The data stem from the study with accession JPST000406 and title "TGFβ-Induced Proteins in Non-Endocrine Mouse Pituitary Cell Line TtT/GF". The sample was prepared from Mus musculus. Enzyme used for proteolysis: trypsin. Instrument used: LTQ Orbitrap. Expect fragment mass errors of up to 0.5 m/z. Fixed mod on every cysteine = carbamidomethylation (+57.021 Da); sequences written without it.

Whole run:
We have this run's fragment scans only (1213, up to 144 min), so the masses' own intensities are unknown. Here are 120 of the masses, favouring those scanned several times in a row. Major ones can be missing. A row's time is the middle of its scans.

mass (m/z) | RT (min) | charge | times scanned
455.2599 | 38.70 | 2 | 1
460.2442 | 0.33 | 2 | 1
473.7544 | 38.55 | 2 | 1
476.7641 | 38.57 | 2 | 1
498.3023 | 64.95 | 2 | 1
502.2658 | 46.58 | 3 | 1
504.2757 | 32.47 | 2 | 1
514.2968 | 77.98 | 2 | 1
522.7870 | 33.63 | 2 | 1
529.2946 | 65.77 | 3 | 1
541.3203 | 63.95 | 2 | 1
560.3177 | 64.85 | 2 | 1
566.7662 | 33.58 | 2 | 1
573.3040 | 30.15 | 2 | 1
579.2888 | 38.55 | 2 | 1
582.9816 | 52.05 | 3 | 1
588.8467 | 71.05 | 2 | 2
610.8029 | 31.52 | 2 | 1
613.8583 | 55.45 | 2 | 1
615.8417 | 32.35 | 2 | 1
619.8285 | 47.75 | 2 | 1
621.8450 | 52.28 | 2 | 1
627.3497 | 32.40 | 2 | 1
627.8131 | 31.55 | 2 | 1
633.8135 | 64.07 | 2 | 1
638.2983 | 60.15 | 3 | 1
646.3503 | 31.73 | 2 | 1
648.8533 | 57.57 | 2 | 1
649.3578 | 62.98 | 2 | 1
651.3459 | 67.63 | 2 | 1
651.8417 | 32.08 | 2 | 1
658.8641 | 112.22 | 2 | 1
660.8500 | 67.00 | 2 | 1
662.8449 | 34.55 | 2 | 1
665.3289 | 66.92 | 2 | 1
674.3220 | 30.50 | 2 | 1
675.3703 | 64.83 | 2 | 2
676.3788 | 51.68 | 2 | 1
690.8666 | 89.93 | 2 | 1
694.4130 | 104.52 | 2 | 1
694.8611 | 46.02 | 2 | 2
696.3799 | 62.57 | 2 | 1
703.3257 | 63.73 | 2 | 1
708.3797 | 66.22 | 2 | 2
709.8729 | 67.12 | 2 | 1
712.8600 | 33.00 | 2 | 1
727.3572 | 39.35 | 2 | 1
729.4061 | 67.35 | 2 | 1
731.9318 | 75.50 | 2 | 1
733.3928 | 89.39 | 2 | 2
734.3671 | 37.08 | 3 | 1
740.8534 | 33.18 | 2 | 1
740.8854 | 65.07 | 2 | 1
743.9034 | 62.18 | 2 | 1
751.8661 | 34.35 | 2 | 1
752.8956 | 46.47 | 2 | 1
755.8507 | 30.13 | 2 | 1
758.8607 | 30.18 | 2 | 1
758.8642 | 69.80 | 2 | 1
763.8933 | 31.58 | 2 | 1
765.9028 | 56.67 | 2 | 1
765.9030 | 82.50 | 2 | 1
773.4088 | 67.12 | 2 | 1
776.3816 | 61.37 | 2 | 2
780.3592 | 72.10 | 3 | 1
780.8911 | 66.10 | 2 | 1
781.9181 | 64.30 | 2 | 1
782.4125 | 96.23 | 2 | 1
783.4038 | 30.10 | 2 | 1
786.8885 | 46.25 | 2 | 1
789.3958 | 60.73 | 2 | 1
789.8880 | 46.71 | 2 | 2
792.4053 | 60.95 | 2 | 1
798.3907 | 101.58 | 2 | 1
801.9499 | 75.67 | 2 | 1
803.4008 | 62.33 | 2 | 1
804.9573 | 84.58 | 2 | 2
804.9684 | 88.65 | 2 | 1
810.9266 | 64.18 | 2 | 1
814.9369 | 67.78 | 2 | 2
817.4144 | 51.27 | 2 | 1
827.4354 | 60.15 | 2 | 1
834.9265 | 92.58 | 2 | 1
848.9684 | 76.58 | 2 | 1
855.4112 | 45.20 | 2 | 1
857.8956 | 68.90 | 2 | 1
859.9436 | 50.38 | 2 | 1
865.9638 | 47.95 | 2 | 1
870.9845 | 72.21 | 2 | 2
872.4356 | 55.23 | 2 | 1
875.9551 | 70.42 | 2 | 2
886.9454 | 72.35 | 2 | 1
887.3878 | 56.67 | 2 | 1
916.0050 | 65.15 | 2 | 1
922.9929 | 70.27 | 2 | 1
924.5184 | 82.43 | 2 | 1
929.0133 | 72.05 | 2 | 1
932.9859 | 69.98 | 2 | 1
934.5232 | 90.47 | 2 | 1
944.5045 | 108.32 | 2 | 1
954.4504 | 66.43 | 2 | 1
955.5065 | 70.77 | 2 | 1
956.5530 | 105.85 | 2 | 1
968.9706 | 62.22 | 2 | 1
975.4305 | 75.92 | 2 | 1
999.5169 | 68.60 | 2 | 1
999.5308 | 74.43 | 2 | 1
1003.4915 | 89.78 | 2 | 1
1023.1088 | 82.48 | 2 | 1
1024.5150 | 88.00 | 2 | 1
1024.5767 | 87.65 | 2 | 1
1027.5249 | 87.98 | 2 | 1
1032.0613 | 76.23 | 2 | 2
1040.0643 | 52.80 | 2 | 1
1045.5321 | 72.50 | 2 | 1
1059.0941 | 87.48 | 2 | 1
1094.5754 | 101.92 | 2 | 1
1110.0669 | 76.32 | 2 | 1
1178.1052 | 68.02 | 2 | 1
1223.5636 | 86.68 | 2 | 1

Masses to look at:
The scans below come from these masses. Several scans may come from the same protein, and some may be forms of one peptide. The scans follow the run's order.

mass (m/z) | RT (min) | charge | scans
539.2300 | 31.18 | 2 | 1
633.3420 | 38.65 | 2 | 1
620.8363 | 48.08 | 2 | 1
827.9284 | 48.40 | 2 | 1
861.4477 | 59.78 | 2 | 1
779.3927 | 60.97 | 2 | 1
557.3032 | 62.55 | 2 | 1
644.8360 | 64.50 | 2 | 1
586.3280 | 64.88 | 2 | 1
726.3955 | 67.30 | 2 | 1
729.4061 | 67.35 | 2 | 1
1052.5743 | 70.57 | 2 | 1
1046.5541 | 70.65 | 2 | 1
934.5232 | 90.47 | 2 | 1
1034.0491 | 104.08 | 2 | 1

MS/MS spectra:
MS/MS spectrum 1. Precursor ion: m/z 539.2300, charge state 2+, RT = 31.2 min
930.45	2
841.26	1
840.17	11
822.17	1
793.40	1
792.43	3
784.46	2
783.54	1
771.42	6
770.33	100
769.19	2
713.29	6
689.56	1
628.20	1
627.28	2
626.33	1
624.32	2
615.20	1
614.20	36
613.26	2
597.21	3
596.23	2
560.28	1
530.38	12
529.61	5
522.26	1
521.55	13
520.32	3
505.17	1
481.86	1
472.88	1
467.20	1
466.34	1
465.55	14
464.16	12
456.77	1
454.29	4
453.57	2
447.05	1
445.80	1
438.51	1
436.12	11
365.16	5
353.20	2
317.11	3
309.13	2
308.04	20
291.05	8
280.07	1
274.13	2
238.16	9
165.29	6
Candidate peptides:
1) FCGVCTDGR(+6) (0.99)
Protein: CCN family member 2 (Ccn2, P29268)
Fragment annotation:
238.16 y2
291.05 b2-NH3
308.04 b2
353.20 y3
365.16 b3
436.12 a4 or y4-H2O
454.29 y4
464.16 b4
465.55 y8^2
530.38 parent-H2O^2
597.21 y5-NH3
614.20 y5
615.20 y5 13C
624.32 b5
713.29 y6
770.33 y7
771.42 y7 13C
840.17 b7
841.26 b7 13C

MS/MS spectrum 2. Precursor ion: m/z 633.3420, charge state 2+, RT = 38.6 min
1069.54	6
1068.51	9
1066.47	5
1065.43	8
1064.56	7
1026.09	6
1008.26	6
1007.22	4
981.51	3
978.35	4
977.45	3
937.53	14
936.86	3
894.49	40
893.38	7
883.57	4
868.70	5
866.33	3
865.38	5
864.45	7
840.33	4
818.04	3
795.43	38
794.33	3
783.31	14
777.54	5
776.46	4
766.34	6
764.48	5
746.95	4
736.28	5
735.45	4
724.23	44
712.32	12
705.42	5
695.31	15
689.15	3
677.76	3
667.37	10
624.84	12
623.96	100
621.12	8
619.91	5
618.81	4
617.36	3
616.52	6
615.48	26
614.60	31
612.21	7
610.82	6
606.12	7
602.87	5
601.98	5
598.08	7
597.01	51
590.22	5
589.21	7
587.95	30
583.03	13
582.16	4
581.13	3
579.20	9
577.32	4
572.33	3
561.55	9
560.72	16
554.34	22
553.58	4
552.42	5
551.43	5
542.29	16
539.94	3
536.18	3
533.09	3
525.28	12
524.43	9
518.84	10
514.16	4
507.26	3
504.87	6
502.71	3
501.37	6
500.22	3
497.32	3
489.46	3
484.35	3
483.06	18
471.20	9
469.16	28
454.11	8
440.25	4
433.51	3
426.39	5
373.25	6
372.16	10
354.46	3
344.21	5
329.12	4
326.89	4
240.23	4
Candidate peptides:
1) SGNIVAGIANESK(+6) (0.99)
Protein: GMP synthase [glutamine-hydrolyzing] (Gmps, Q3THK7)
Fragment annotation:
240.23 y2
344.21 a4
372.16 b4
454.11 b5-NH3
471.20 b5
525.28 b6-NH3
542.29 b6
554.34 y5
623.96 parent-H2O^2
667.37 y6
695.31 b8-NH3
712.32 b8
724.23 y7
766.34 b9-NH3
783.31 b9
795.43 y8
894.49 y9

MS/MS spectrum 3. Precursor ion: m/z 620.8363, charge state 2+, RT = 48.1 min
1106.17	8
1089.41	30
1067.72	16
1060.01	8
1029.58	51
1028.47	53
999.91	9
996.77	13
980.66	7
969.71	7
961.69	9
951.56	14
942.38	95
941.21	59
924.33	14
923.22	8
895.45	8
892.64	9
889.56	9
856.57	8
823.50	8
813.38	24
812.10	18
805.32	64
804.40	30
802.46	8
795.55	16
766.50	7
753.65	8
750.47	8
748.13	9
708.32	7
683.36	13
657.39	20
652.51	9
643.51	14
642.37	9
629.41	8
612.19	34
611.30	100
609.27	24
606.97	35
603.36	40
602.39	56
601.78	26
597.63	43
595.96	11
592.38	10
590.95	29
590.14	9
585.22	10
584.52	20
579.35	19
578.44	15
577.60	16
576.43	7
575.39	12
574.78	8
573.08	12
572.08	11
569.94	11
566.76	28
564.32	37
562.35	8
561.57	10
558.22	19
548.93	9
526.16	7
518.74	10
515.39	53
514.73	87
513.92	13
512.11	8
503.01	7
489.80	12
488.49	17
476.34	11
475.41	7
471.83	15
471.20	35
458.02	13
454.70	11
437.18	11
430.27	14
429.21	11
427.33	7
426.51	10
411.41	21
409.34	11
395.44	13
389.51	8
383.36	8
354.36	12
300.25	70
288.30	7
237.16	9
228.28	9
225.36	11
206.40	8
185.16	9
Candidate peptides:
1) LVSHFVEEFK(+6) (0.99)
Protein: Heat shock 70 kDa protein 1A (Hspa1a, Q61696) (or a close relative)
Fragment annotation:
185.16 a2
300.25 y2 or b3
429.21 y3
437.18 b4
471.20 y7^2 or b8^2
514.73 y8^2
558.22 y4
564.32 y9^2
657.39 y5
683.36 b6
804.40 y6
941.21 y7 or b8
1028.47 y8

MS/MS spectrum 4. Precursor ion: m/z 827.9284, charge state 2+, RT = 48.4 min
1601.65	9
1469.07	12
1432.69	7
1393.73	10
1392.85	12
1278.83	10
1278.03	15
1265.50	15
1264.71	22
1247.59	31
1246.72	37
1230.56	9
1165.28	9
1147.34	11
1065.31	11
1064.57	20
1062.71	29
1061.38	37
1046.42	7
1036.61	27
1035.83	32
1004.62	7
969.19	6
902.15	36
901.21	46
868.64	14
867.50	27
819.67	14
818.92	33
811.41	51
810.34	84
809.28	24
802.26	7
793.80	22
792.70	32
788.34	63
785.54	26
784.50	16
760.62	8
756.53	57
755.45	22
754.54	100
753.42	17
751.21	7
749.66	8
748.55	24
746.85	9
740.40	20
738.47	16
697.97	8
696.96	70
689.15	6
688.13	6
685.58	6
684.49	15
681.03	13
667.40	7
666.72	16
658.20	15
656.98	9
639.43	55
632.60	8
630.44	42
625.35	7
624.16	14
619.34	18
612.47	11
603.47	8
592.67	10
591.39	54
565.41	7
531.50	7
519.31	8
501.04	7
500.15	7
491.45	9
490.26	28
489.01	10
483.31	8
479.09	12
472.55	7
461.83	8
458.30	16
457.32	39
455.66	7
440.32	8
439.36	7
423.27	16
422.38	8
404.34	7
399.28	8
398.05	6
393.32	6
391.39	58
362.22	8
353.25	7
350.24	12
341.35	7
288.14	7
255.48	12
Candidate peptides:
1) YVDSEGHLYTVPIR(+6) (0.99)
Protein: Caveolin-1 (Cav1, P49817)
Fragment annotation:
350.24 a3
391.39 y3
490.26 y4
491.45 y4 13C
531.50 y9^2
591.39 y5
639.43 y11^2
696.96 y12^2
754.54 y6
755.45 y6 13C
788.34 b7
818.92 parent-H2O^2
867.50 y7
868.64 y7 13C
901.21 b8
1004.62 y8
1046.42 b9-H2O
1061.38 y9
1064.57 b9
1147.34 b10-H2O
1264.71 b11
1392.85 y12
1393.73 y12 13C

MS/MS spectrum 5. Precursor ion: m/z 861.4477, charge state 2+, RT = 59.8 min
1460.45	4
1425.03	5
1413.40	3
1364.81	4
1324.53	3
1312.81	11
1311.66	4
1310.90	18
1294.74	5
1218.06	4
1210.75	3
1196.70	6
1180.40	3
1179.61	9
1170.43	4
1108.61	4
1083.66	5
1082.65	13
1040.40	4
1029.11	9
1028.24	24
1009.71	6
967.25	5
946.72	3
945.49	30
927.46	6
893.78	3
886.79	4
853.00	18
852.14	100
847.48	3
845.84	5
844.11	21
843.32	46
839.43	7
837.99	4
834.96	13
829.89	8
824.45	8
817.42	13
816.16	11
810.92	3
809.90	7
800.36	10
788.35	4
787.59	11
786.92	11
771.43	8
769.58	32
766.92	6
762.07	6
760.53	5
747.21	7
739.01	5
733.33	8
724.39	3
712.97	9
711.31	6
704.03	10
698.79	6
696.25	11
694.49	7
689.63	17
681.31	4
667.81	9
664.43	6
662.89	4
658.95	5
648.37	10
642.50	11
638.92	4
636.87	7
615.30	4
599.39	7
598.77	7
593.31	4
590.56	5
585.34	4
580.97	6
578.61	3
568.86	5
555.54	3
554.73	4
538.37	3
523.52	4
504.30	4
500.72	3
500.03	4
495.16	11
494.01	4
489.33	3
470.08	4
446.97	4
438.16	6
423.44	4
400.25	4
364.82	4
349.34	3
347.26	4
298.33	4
Candidate peptides:
1) LALLDNHSSEFNVTR(+6) (0.99)
Protein: Lon protease homolog, mitochondrial (Lonp1, Q8CGK3)
Fragment annotation:
298.33 b3
495.16 y4
642.50 y5
704.03 y12-H2O^2
712.97 y12^2
769.58 y13^2
771.43 y6
847.48 b8-NH3
852.14 parent-H2O^2
927.46 y8-H2O
945.49 y8
1082.65 y9
1083.66 y9 13C
1179.61 y10-NH3
1196.70 y10

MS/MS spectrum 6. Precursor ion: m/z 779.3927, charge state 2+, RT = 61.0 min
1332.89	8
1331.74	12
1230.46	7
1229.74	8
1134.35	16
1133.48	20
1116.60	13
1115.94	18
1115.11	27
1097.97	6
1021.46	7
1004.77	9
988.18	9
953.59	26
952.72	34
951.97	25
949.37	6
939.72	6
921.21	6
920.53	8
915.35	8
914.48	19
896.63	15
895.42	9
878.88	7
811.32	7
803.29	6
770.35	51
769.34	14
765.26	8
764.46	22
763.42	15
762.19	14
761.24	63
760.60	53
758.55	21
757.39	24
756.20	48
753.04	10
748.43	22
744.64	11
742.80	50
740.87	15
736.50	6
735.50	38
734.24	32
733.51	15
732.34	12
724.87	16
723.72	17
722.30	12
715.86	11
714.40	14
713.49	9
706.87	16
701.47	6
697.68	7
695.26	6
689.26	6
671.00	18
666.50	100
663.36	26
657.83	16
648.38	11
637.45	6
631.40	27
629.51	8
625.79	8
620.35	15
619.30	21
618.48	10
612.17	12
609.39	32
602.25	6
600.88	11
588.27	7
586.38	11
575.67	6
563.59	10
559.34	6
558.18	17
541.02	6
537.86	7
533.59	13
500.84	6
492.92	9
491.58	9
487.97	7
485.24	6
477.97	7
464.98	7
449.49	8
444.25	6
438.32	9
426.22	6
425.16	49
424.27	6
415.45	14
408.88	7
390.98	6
Candidate peptides:
1) ILTDYGFEGHPFR(+6) (0.99)
Protein: NADH dehydrogenase [ubiquinone] iron-sulfur protein 3, mitochondrial (Ndufs3, Q9DCT2)
Fragment annotation:
425.16 y3
426.22 y3 13C
588.27 b5-H2O
602.25 y5-NH3
619.30 y5
663.36 b6
666.50 y11^2
748.43 y6
770.35 parent-H2O^2
895.42 y7
952.72 y8
953.59 y8 13C
1133.48 b10
1134.35 b10 13C
1331.74 y11
1332.89 y11 13C

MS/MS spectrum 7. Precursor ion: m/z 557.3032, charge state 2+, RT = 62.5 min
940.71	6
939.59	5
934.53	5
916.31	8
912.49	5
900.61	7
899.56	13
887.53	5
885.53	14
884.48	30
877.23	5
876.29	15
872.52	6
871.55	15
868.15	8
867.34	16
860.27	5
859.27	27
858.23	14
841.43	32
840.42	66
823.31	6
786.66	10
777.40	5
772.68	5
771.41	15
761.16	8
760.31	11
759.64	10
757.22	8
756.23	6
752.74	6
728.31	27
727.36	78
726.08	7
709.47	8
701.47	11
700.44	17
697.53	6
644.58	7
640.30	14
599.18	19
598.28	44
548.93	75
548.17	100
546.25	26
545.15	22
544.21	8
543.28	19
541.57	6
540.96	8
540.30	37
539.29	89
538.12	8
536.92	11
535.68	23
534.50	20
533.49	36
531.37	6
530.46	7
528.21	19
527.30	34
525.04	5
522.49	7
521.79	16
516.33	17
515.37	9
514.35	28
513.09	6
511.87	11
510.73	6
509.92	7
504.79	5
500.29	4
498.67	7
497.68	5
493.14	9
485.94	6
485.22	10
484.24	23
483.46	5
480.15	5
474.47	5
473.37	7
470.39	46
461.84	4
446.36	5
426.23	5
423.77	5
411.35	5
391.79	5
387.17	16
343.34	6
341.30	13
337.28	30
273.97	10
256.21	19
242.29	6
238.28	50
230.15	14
Candidate peptides:
1) SSVLENFVGR(+6) (0.99)
Protein: Dynamin-2 (Dnm2, P39054) (or a close relative)
Fragment annotation:
238.28 y2
273.97 b3
337.28 y3
387.17 b4
470.39 y8^2
484.24 y4
485.22 y4 13C
516.33 b5
548.17 parent-H2O^2
598.28 y5
599.18 y5 13C
727.36 y6
728.31 y6 13C
760.31 b7-NH3
777.40 b7
840.42 y7
841.43 y7 13C
939.59 y8

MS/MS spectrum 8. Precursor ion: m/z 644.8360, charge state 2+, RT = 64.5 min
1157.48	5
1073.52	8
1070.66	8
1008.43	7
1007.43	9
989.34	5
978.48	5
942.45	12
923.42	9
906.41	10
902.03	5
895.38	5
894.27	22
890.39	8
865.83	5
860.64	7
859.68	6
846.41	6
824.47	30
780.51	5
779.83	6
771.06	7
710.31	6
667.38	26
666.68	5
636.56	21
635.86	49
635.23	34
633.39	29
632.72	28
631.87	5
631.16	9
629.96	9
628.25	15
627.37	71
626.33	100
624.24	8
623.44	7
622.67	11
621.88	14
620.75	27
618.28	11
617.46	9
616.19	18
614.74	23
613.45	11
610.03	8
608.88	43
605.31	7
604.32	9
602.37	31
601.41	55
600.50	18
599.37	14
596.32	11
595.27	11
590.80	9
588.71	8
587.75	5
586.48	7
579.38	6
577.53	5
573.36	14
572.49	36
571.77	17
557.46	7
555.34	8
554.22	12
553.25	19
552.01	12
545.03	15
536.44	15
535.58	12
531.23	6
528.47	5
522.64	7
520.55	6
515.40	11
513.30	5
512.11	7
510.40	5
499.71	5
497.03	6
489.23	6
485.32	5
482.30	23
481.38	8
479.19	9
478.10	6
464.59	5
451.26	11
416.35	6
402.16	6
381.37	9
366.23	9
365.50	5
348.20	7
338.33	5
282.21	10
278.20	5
Candidate peptides:
1) MSFVNDLTVTR(+6) (0.90)
Protein: Adipocyte plasma membrane-associated protein (Apmap, Q9D7N9)
Fragment annotation:
282.21 y2
348.20 b3-H2O
366.23 b3
381.37 y3
482.30 y4
595.27 y5
635.86 parent-H2O^2
710.31 y6
824.47 y7
890.39 b8-H2O
923.42 y8
989.34 b9-H2O
1007.43 b9
1008.43 b9 13C
1070.66 y9
1157.48 y10

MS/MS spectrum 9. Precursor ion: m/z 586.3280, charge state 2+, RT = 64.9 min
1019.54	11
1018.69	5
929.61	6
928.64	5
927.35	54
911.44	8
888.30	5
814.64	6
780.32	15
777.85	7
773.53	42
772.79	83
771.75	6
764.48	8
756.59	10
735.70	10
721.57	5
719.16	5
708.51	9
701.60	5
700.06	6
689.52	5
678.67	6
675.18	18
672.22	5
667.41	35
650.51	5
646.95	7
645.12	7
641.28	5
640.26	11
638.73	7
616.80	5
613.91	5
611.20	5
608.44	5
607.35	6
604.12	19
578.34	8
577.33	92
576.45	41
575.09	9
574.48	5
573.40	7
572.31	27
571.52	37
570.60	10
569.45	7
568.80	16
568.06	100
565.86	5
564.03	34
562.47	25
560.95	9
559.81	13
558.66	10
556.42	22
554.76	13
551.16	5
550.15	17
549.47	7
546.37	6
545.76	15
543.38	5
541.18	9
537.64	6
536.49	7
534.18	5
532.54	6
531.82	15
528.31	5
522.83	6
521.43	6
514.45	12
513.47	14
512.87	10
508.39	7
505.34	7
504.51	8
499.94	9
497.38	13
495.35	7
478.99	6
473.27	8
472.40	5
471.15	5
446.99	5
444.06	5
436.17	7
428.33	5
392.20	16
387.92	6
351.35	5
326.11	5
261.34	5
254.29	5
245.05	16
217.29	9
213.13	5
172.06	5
Candidate peptides:
1) MLFLVAQDTK(+6) (0.99)
Protein: Immunity-related GTPase family M protein 1 (Irgm1, Q60766)
Fragment annotation:
245.05 b2
392.20 b3
497.38 y4
550.15 y5-H2O
568.06 y5
577.33 parent-H2O^2
604.12 b5
667.41 y6
675.18 b6
780.32 y7
927.35 y8
1019.54 b9

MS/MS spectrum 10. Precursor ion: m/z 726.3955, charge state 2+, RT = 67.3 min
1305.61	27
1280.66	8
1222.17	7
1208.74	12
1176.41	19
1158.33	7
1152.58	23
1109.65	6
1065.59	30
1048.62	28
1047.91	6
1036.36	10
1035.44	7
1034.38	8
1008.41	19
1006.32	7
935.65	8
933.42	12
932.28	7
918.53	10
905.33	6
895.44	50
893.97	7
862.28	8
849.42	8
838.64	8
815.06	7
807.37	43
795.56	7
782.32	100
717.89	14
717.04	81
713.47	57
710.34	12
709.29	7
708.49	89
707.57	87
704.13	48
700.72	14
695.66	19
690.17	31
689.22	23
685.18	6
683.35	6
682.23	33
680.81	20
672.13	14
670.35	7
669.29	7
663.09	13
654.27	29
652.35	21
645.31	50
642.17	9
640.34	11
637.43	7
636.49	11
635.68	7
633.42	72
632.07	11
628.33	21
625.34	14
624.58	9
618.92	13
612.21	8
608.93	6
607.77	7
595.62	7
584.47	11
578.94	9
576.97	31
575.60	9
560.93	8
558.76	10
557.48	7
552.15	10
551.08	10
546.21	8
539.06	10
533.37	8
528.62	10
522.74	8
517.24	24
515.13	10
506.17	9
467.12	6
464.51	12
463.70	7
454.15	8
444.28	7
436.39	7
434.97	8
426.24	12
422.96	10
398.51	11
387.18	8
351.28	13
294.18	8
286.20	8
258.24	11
Candidate peptides:
1) GELSGLLHQLQEK (0.99)
Protein: Kinectin (Ktn1, Q61595)
Fragment annotation:
426.24 b5-H2O
444.28 b5
517.24 y4
533.37 y9^2
576.97 y10^2
633.42 y11^2
645.31 y5
652.35 b7-H2O
670.35 b7
717.04 parent-H2O^2
782.32 y6
807.37 b8
895.44 y7
1008.41 y8
1048.62 b10
1065.59 y9
1152.58 y10
1305.61 b12

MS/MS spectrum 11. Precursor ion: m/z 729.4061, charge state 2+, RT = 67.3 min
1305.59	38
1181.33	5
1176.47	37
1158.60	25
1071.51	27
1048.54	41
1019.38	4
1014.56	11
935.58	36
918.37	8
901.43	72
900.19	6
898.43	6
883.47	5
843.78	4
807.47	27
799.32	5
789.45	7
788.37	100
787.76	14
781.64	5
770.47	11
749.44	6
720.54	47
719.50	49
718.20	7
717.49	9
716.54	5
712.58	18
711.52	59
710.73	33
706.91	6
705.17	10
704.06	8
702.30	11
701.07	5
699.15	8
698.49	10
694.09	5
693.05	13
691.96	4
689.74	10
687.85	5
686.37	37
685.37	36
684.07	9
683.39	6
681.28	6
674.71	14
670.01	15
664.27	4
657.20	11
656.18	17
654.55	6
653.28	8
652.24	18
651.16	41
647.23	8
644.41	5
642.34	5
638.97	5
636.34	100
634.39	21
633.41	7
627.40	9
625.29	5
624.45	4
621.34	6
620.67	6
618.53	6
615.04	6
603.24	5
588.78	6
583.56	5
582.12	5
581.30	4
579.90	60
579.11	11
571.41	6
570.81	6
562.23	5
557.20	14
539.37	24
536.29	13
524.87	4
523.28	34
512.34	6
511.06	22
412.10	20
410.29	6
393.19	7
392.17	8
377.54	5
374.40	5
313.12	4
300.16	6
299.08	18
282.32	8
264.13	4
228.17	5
Relative to scan 10, the neutral mass is about 6.02 Da heavier. Shared peaks include scan 10's b8, b10 and b12. Moved by the same mass: scan 10's y4 to 523.28, y5 to 651.16, y6 to 788.37, y7 to 901.43, y8 to 1014.56.
Candidate peptides:
1) GELSGLLHQLQEK(+6) (0.99)
Protein: Kinectin (Ktn1, Q61595)
Fragment annotation:
264.13 y2-H2O
392.17 y3-H2O
410.29 y3
523.28 y4
536.29 y9^2
557.20 b6
579.90 y10^2
627.40 y11-H2O^2
634.39 y5-NH3
636.34 y11^2
642.34 a7
651.16 y5
652.24 y5 13C
788.37 y6
807.47 b8
883.47 y7-H2O
901.43 y7
918.37 b9-NH3
935.58 b9
1014.56 y8
1048.54 b10
1071.51 y9
1158.60 y10 or b11-H2O
1176.47 b11
1305.59 b12

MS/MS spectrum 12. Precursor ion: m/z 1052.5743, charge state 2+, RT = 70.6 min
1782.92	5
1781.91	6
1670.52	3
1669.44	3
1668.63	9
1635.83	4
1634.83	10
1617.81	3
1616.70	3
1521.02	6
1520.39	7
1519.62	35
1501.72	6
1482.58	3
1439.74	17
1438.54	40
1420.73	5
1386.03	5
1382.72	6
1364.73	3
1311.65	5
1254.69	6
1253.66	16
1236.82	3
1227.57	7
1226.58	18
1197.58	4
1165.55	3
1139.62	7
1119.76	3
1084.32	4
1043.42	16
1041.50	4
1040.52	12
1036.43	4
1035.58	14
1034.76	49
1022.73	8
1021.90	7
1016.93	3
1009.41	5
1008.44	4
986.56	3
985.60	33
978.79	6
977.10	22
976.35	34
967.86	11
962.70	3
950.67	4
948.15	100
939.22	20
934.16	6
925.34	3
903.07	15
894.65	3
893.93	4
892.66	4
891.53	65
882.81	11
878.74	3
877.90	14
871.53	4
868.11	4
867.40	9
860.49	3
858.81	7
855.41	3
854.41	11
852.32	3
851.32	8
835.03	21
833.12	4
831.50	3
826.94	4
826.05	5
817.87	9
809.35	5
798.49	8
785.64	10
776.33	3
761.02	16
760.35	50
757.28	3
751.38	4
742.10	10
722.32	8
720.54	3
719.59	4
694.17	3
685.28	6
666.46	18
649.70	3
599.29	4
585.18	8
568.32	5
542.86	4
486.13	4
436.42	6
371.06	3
Candidate peptides:
1) WLAVDHENVR(+6)PDMVLLGK(+6) (0.99)
Protein: Ornithine aminotransferase, mitochondrial (Oat, P29758)
Fragment annotation:
371.06 b3
436.42 y4
585.18 b5
666.46 y6
722.32 b6
760.35 y13^2
785.64 b13^2
817.87 y14^2
835.03 b14^2
851.32 b7
852.32 b7 13C
860.49 y8-H2O
867.40 y15^2
891.53 b15^2
903.07 y16^2
948.15 b16^2 or b8-NH3
976.35 b17^2
1040.52 y9
1041.50 y9 13C
1043.42 parent-H2O^2
1139.62 y10
1226.58 b10
1227.57 b10 13C
1253.66 y11
1254.69 y11 13C
1364.73 y12-H2O
1382.72 y12
1420.73 b12-H2O
1438.54 b12
1501.72 y13-H2O
1519.62 y13
1616.70 y14-H2O
1634.83 y14
1635.83 y14 13C
1668.63 b14
1669.44 b14 13C
1781.91 b15
1782.92 b15 13C

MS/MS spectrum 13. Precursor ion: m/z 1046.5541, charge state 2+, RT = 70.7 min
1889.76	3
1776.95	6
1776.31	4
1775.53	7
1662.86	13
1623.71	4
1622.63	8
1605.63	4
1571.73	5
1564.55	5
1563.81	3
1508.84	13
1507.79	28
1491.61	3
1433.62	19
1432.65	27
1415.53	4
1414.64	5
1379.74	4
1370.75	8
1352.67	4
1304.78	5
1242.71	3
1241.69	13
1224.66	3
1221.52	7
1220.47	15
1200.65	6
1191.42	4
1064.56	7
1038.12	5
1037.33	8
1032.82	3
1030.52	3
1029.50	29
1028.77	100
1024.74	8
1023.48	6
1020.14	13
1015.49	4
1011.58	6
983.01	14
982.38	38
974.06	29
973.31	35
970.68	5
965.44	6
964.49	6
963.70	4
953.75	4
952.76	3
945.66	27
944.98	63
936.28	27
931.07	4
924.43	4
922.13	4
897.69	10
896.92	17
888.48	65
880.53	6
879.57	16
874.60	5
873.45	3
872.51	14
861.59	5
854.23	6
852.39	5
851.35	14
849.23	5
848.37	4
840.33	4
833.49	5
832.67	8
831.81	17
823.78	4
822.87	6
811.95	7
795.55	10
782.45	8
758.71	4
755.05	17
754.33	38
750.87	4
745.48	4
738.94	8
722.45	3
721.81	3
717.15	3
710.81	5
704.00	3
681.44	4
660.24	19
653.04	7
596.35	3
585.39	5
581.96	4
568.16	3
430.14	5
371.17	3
Against scan 12, this peptide measures about 12.04 Da lighter. Recurring here: that scan's b3, b5, b6 and b7. Shifted by that mass, divided by the ion's charge: scan 12's y9 to 1028.77, y11 to 1241.69, y12 to 1370.75, y13 to 1507.79, y13^2 to 754.33.
Candidate peptides:
1) WLAVDHENVRPDMVLLGK (0.99)
Protein: Ornithine aminotransferase, mitochondrial (Oat, P29758)
Fragment annotation:
371.17 b3
430.14 y4
585.39 b5
660.24 y6
722.45 b6
754.33 y13^2
782.45 b13^2
811.95 y14^2
831.81 b14^2
851.35 b7
852.39 b7 13C
861.59 y15^2
872.51 y8
873.45 y8 13C
879.57 b15-H2O^2
888.48 b15^2
896.92 y16^2
944.98 b16^2
965.44 b8
973.31 b17^2
1011.58 y9-NH3
1028.77 y9
1037.33 parent-H2O^2
1064.56 b9
1220.47 b10
1221.52 b10 13C
1224.66 y11-NH3
1241.69 y11
1242.71 y11 13C
1352.67 y12-H2O
1370.75 y12
1414.64 b12-H2O
1415.53 b12-H2O 13C
1432.65 b12
1433.62 b12 13C
1507.79 y13
1508.84 y13 13C
1563.81 b13
1662.86 b14

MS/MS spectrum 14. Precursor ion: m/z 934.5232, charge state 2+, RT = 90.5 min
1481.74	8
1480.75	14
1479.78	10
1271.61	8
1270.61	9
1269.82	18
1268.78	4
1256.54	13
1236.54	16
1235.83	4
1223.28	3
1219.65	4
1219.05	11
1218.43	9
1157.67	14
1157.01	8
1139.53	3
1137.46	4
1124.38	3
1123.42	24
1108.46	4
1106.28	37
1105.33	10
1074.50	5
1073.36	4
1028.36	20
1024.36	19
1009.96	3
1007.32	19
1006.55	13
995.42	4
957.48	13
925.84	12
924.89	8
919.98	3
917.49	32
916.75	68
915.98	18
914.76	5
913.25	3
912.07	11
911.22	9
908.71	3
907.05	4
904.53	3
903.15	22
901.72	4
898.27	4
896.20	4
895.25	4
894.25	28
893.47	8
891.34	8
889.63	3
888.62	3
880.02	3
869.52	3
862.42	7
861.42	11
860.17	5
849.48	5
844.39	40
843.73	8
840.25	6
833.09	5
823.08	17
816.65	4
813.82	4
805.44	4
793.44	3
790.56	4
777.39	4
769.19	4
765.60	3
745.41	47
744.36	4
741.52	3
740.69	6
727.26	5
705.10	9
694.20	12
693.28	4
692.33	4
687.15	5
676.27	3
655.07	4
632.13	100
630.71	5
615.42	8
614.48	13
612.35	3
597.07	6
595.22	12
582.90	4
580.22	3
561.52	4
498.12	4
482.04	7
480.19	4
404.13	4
Candidate peptides:
1) QIQELVEAIVLPMNHK(+6) (0.99)
Protein: 26S proteasome regulatory subunit 6A (Psmc3, O88685)
Fragment annotation:
404.13 y3
482.04 b4-NH3
595.22 b5-NH3
612.35 b5
632.13 y5
694.20 b6-NH3
727.26 y6-H2O
745.41 y6
823.08 b7-NH3
840.25 b7
844.39 y7
894.25 b8-NH3
895.25 b8-NH3 13C
911.22 b8
957.48 y8
1007.32 b9-NH3
1024.36 b9
1028.36 y9
1105.33 b10-H2O
1123.42 b10
1124.38 b10 13C
1139.53 y10-H2O
1157.67 y10
1218.43 b11-H2O
1236.54 b11
1256.54 y11
1480.75 y13-H2O
1481.74 y13-H2O 13C

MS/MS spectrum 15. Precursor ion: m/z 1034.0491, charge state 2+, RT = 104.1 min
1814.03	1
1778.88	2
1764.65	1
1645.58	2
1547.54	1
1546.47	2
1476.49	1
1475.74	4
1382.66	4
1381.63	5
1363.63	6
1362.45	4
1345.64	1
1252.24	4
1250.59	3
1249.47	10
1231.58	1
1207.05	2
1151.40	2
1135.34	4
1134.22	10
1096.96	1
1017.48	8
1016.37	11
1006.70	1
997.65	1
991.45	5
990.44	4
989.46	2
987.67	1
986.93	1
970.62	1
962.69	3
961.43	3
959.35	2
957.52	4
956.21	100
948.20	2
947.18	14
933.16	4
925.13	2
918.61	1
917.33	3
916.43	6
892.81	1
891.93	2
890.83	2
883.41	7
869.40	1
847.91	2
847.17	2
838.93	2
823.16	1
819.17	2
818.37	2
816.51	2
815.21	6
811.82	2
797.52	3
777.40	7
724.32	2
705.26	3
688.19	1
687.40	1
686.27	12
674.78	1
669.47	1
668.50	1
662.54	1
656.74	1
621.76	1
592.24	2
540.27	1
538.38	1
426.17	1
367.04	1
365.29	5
Candidate peptides:
1) GVPPAVALLDFATEPYHAAK (0.99)
Protein: Chondroitin sulfate proteoglycan 4 (Cspg4, Q8VHY0)
Fragment annotation:
686.27 y6
705.26 b8
815.21 y7
947.18 y18-H2O^2
956.21 y18^2
1134.22 y10
1135.34 y10 13C
1151.40 b12
1249.47 y11
1250.59 y11 13C
1362.45 y12
1363.63 b14-H2O
1381.63 b14
1382.66 b14 13C
1475.74 y13
1546.47 y14
1547.54 y14 13C

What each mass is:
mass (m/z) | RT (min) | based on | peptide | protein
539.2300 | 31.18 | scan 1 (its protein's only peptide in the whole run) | FCGVCTDGR(+6) | Ccn2 (rests on one peptide)
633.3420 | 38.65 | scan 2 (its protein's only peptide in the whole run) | SGNIVAGIANESK(+6) | Gmps (rests on one peptide)
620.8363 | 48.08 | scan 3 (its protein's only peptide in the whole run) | LVSHFVEEFK(+6) | Hspa1a (or a close relative) (rests on one peptide)
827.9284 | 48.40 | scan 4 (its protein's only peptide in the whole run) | YVDSEGHLYTVPIR(+6) | Cav1 (rests on one peptide)
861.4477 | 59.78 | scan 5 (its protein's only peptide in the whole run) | LALLDNHSSEFNVTR(+6) | Lonp1 (rests on one peptide)
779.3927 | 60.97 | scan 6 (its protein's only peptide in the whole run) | ILTDYGFEGHPFR(+6) | Ndufs3 (rests on one peptide)
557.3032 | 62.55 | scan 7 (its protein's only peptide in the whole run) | SSVLENFVGR(+6) | Dnm2 (or a close relative) (rests on one peptide)
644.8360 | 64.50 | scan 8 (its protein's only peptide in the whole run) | MSFVNDLTVTR(+6) | Apmap (rests on one peptide)
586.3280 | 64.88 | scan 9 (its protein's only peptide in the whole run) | MLFLVAQDTK(+6) | Irgm1 (rests on one peptide)
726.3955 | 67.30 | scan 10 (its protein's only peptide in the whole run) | GELSGLLHQLQEK | Ktn1 (rests on one peptide)
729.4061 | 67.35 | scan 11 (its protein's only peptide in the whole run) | GELSGLLHQLQEK(+6) | Ktn1 (rests on one peptide)
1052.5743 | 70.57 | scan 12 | WLAVDHENVR(+6)PDMVLLGK(+6) | Oat
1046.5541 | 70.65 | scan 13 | WLAVDHENVRPDMVLLGK | Oat
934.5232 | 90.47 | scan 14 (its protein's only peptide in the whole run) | QIQELVEAIVLPMNHK(+6) | Psmc3 (rests on one peptide)
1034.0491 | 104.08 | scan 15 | GVPPAVALLDFATEPYHAAK | Cspg4